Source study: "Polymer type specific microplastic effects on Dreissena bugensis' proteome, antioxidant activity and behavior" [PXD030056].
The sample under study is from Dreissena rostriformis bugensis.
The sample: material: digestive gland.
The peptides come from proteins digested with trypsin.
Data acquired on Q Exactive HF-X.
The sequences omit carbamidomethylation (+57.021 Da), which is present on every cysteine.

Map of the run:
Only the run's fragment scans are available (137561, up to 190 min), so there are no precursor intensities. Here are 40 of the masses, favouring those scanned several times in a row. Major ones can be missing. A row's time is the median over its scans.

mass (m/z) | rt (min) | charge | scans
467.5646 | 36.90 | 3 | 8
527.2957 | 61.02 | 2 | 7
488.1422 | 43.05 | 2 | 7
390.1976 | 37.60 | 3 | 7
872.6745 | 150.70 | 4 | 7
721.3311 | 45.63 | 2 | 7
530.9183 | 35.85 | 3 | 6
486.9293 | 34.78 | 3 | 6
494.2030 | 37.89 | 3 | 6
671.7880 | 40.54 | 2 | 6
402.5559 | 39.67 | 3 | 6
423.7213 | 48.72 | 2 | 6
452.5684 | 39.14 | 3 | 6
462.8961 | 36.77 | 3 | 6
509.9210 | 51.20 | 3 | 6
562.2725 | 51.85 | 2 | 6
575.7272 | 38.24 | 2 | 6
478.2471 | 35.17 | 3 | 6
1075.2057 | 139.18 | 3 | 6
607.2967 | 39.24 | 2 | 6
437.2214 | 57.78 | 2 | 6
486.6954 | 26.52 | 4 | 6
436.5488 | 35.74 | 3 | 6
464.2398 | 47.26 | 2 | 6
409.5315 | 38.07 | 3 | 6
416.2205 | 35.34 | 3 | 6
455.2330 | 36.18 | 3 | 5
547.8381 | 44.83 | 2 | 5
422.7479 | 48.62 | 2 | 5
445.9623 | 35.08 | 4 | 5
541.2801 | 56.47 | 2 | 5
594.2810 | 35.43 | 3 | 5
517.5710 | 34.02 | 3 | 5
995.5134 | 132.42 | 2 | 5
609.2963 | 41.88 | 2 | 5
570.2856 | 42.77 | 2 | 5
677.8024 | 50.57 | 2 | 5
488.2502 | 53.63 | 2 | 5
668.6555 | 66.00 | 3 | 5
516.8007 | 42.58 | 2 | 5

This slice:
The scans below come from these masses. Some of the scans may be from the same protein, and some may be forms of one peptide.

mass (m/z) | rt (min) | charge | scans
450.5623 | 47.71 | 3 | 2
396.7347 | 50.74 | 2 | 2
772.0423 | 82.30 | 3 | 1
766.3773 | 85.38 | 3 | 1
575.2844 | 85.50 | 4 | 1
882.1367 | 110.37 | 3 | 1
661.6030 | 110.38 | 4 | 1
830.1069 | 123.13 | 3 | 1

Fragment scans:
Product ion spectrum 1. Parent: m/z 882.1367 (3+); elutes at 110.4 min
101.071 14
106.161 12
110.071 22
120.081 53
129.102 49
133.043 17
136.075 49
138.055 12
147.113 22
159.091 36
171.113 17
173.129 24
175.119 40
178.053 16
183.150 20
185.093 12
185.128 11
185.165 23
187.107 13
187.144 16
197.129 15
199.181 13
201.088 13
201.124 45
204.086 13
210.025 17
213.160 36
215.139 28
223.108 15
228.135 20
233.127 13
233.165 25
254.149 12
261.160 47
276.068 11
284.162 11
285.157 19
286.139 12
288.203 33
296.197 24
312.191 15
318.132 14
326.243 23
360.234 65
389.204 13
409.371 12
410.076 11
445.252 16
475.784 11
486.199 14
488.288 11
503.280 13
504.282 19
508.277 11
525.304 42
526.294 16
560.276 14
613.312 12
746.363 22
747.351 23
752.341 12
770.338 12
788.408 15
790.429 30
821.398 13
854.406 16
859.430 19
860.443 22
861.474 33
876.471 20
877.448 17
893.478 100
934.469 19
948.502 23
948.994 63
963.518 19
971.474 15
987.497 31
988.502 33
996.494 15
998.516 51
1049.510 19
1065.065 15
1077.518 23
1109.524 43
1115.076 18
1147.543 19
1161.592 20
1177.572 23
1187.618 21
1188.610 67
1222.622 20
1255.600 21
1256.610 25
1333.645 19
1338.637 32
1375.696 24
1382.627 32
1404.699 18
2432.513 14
Peptide: ISLTTDVQPLTVDVYHATTLDGKR picked at isotope +1 (confidence 90%)
Peak identities: 101.071 = imm Q, 110.071 = imm H, 136.075 = imm Y, 173.129 = a2, 175.119 = y1, 201.124 = b2, 286.139 = internal LDG, 296.197 = b3-H2O, 312.191 = internal PLT, 360.234 = y3, 613.312 = b6-H2O, 788.408 = y14^2, 790.429 = y7, 861.474 = y8, 893.478 = y16^2, 948.502 = y17-H2O^2, 948.994 = y17-NH3^2, 998.516 = y18-NH3^2, 1115.076 = y20^2, 1161.592 = y10, 1375.696 = y12

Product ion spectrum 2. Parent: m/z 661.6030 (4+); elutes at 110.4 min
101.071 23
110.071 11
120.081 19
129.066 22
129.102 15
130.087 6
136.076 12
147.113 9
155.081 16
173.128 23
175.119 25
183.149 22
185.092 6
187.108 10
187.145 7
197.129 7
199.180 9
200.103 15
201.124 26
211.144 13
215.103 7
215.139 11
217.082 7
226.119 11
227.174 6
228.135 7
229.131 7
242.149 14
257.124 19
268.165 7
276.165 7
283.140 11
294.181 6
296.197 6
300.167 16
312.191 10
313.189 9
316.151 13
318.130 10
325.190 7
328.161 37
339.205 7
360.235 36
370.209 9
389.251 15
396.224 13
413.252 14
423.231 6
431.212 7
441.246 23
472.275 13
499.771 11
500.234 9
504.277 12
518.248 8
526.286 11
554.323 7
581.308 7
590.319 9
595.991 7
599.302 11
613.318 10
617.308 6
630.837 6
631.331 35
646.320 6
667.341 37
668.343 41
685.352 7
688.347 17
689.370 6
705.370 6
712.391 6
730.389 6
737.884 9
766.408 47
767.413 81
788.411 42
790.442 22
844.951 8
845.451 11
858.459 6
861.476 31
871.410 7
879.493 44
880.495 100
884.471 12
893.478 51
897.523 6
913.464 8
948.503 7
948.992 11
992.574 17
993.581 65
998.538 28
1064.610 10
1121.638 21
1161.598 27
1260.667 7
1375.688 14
Peptide: ISLTTDVQPLTVDVYHATTLDGKR (confidence 99%)
Peak identities: 101.071 = imm Q, 110.071 = imm H, 136.076 = imm Y, 173.128 = a2, 175.119 = y1, 201.124 = b2, 229.131 = y4-H2O^2, 294.181 = internal PLT-H2O, 296.197 = b3-H2O, 312.191 = internal PLT, 316.151 = internal TDV, 318.130 = internal TTD, 339.205 = internal QPL, 360.235 = y3, 431.212 = internal LTTD, 499.771 = y9^2, 526.286 = internal PLTVD, 581.308 = y10^2, 595.991 = y16^3, 613.318 = b6-H2O, 630.837 = y11^2, 631.331 = b6, 688.347 = y12^2, 712.391 = b7-H2O, 730.389 = b7, 737.884 = y13^2, 788.411 = y14^2, 790.442 = y7, 844.951 = y15^2, 845.451 = y15^2 M+1, 858.459 = b8, 861.476 = y8, 884.471 = y16-H2O^2, 893.478 = y16^2, 948.503 = y17-H2O^2, 948.992 = y17-NH3^2, 998.538 = y9, 1161.598 = y10, 1260.667 = y11, 1375.688 = y12
Likely co-fragmented peptide: GAAGALLVYDITR [z=2] - 129.066 = b2, 200.103 = b3, 257.124 = b4, 276.165 = y2, 328.161 = b5, 389.251 = y3, 441.246 = b6, 504.277 = y4, 667.341 = y5, 766.408 = y6, 879.493 = y7, 992.574 = y8

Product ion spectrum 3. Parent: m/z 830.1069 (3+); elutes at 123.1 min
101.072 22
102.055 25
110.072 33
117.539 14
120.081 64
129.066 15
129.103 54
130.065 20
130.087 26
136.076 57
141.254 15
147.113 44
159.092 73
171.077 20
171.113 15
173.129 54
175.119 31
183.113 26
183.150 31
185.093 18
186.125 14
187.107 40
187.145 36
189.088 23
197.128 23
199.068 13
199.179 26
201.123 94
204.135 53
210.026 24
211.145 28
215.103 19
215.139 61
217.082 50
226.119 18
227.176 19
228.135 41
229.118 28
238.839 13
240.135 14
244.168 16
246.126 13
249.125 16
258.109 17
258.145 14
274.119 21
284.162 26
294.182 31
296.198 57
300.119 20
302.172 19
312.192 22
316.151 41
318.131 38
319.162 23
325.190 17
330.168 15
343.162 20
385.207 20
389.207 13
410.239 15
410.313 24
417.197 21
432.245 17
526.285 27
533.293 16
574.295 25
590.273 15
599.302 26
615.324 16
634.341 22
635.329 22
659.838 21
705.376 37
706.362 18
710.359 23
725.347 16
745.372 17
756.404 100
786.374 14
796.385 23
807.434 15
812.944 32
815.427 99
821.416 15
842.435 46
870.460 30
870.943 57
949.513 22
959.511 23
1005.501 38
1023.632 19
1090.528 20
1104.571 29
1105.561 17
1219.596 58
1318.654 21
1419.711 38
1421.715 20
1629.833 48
Peptide: ISLTTDVQPLTVDVYHATTLDGK picked at isotope +1 (confidence 99%)
Peak identities: 101.072 = imm Q, 110.072 = imm H, 129.103 = y1-H2O, 130.087 = y1-NH3, 136.076 = imm Y, 147.113 = y1, 173.129 = a2, 183.113 = b2-H2O, 186.125 = y2-H2O, 187.107 = y2-NH3, 201.123 = b2, 204.135 = y2, 258.145 = y5-H2O^2, 284.162 = internal SLT-H2O, 294.182 = internal PLT-H2O, 296.198 = b3-H2O, 300.119 = internal TTD-H2O, 302.172 = internal SLT, 312.192 = internal PLT, 316.151 = internal TDV, 318.131 = internal TTD, 319.162 = y3, 330.168 = internal TLD, 343.162 = internal DVQ, 417.197 = internal TTDV, 432.245 = y4, 526.285 = internal PLTVD, 533.293 = y5, 634.341 = y6, 659.838 = y12^2, 705.376 = y7, 710.359 = y13^2, 815.427 = y15^2, 842.435 = y8, 870.460 = y16-H2O^2, 870.943 = y16-NH3^2, 1005.501 = y9, 1104.571 = y10, 1219.596 = y11, 1318.654 = y12, 1419.711 = y13, 1629.833 = y15

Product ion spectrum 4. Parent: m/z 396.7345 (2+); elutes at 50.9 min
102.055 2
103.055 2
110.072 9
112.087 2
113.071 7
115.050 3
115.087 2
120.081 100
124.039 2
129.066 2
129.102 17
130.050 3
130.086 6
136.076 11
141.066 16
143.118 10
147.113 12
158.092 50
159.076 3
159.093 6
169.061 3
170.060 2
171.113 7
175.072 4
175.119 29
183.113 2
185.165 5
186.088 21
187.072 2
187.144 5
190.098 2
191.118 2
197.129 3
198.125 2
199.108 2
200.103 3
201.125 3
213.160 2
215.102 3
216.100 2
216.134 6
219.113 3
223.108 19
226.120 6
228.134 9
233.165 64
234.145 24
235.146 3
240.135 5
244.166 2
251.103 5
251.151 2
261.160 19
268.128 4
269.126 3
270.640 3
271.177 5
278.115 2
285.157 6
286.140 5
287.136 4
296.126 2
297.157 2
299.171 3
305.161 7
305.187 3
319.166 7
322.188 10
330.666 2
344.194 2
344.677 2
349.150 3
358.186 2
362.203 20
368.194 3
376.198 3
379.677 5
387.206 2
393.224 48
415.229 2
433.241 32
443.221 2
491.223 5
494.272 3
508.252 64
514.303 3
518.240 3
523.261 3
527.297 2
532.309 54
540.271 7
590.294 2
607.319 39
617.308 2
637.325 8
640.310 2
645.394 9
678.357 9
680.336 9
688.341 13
Peptide: FLVAGASK (confidence 98%)
Peak identities: 120.081 = imm F, 129.102 = y1-H2O, 130.086 = y1-NH3, 147.113 = y1, 200.103 = internal AGA, 216.100 = internal GAS, 216.134 = y2-H2O, 228.134 = internal VAG, 233.165 = a2, 234.145 = y2, 261.160 = b2, 287.136 = internal AGAS, 299.171 = internal VAGA, 344.194 = y4-H2O, 362.203 = y4, 415.229 = y5-H2O, 433.241 = y5, 514.303 = y6-H2O, 532.309 = y6, 645.394 = y7

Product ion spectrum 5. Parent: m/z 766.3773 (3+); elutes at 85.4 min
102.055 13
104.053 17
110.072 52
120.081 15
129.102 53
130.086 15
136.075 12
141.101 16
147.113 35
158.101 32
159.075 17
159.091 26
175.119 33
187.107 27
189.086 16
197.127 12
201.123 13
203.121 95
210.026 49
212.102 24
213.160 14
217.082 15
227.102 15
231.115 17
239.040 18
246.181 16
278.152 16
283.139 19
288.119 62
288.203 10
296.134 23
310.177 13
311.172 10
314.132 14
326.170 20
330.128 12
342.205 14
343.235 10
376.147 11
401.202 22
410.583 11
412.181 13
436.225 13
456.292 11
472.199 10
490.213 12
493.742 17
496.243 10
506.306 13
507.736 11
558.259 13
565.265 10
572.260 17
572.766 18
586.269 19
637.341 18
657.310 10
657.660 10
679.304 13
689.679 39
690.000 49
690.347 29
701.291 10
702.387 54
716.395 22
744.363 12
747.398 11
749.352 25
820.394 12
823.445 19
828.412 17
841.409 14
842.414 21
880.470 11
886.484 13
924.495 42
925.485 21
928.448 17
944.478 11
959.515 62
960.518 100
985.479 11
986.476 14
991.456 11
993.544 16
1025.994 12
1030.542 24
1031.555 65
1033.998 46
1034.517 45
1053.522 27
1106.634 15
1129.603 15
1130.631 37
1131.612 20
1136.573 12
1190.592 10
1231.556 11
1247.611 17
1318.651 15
Peptide: MVPNAEHSLAGHETSVMFAIR (confidence 99%)
Peak identities: 102.055 = imm E, 104.053 = imm M, 110.072 = imm H, 120.081 = imm F, 175.119 = y1, 203.121 = a2, 231.115 = b2, 283.139 = internal PNA, 288.203 = y2, 311.172 = internal VPN, 342.205 = y3-NH3, 412.181 = internal PNAE, 506.306 = y4, 637.341 = y5, 823.445 = y7, 828.412 = y15^2, 924.495 = y8, 928.448 = y17^2, 985.479 = y18^2, 1033.998 = y19^2, 1053.522 = y9, 1190.592 = y10, 1247.611 = y11, 1318.651 = y12

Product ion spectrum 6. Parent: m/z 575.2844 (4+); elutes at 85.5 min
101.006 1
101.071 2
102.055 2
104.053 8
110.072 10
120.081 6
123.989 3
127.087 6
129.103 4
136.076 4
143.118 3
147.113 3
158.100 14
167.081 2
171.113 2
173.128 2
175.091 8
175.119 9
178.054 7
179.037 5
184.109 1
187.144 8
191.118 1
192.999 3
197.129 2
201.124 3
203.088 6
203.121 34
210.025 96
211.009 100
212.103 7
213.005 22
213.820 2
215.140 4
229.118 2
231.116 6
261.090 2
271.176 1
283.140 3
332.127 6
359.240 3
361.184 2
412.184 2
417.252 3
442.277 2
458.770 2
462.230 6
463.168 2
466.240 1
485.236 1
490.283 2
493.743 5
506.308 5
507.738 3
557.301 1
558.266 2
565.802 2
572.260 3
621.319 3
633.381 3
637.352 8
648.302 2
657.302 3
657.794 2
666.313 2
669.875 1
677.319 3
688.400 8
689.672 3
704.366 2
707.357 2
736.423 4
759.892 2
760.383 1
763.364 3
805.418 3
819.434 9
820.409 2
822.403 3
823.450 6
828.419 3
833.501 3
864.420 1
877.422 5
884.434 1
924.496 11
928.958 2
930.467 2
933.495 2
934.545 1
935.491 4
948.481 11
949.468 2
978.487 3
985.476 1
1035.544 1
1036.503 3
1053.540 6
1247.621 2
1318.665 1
Peptide: MVPNAEHSLAGHETSVMFAIR picked at isotope +1 (confidence 98%)
Peak identities: 102.055 = imm E, 104.053 = imm M, 110.072 = imm H, 120.081 = imm F, 175.119 = y1, 203.121 = a2, 231.116 = b2, 271.176 = y2-NH3, 283.140 = internal PNA, 359.240 = y3, 412.184 = internal PNAE, 506.308 = y4, 637.352 = y5, 689.672 = y19^3, 736.423 = y6, 759.892 = y14^2, 823.450 = y7, 828.419 = y15^2, 884.434 = y16-NH3^2, 924.496 = y8, 985.476 = y18^2, 1053.540 = y9, 1247.621 = y11, 1318.665 = y12

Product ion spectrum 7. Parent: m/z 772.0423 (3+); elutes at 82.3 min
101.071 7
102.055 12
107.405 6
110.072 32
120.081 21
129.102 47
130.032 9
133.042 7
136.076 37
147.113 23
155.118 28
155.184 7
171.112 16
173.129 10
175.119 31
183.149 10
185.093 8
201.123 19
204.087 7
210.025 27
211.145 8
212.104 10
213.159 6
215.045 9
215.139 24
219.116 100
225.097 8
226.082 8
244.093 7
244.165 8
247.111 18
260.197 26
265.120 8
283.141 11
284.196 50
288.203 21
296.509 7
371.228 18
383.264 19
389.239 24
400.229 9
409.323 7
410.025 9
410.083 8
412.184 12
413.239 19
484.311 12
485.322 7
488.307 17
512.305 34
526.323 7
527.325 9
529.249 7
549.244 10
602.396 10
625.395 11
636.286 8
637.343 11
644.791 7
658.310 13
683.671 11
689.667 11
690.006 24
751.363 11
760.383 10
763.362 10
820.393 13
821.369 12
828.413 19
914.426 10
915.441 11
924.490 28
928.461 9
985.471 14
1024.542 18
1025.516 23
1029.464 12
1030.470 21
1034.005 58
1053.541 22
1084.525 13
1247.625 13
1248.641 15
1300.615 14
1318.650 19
Peptide: M[Oxidation]VPNAEHSLAGHETSVMFAIR picked at isotope +1 (confidence 99%)
Peak identities: 102.055 = imm E, 110.072 = imm H, 120.081 = imm F, 175.119 = y1, 219.116 = a2, 247.111 = b2, 283.141 = internal PNA, 288.203 = y2, 412.184 = internal PNAE, 529.249 = b5, 549.244 = internal PNAEH, 637.343 = y5, 751.363 = y14-NH3^2, 828.413 = y15^2, 924.490 = y8, 928.461 = y17^2, 985.471 = y18^2, 1034.005 = y19^2, 1053.541 = y9, 1247.625 = y11, 1318.650 = y12

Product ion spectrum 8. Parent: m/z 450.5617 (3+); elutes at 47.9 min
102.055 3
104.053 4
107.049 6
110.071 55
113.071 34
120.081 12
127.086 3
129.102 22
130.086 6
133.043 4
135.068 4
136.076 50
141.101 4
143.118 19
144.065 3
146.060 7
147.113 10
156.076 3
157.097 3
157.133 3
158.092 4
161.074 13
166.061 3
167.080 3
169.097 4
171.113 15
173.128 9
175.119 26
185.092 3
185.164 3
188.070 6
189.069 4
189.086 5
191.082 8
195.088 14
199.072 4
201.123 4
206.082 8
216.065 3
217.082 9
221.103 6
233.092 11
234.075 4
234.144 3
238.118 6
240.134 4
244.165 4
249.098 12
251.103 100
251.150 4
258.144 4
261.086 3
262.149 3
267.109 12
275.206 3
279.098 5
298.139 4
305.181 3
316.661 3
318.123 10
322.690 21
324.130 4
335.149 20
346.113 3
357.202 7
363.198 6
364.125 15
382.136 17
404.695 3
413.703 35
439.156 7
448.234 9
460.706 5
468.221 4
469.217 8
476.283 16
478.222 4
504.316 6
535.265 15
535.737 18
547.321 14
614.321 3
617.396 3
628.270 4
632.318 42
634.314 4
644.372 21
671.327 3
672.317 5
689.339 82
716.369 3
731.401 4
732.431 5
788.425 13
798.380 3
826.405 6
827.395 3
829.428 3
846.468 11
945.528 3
Peptide: GMDTVNDITQKK (confidence 90%)
Peak identities: 104.053 = imm M, 129.102 = y1-H2O, 130.086 = y1-NH3, 147.113 = y1, 161.074 = a2, 189.069 = b2, 275.206 = y2, 504.316 = y4, 617.396 = y5, 732.431 = y6, 829.428 = y7-NH3, 846.468 = y7, 945.528 = y8

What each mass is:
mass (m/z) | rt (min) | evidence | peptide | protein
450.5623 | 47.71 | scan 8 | GMDTVNDITQKK | Uncharacterized protein (A0A9D4RKT3)
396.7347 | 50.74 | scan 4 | FLVAGASK | Uncharacterized protein (A0A9D4RKT3)
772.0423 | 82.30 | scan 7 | M[Oxidation]VPNAEHSLAGHETSVMFAIR picked at isotope +1 | Uncharacterized protein (A0A9D4RKT3)
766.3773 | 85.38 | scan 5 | MVPNAEHSLAGHETSVMFAIR | Uncharacterized protein (A0A9D4RKT3)
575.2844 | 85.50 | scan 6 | MVPNAEHSLAGHETSVMFAIR picked at isotope +1 | Uncharacterized protein (A0A9D4RKT3)
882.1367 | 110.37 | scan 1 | ISLTTDVQPLTVDVYHATTLDGKR picked at isotope +1 | Uncharacterized protein (A0A9D4RKT3)
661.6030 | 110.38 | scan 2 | ISLTTDVQPLTVDVYHATTLDGKR | Uncharacterized protein (A0A9D4RKT3)
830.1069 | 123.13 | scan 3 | ISLTTDVQPLTVDVYHATTLDGK picked at isotope +1 | Uncharacterized protein (A0A9D4RKT3)

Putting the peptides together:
- Scans 1, 2, 3, 4, 5, 6, 7 and 8: 5 peptides of Uncharacterized protein (DPMN_035209, A0A9D4RKT3, Dreissena polymorpha). These scans cover residues 167-178, 186-193, 308-328 and 356-379 of its 471 residues.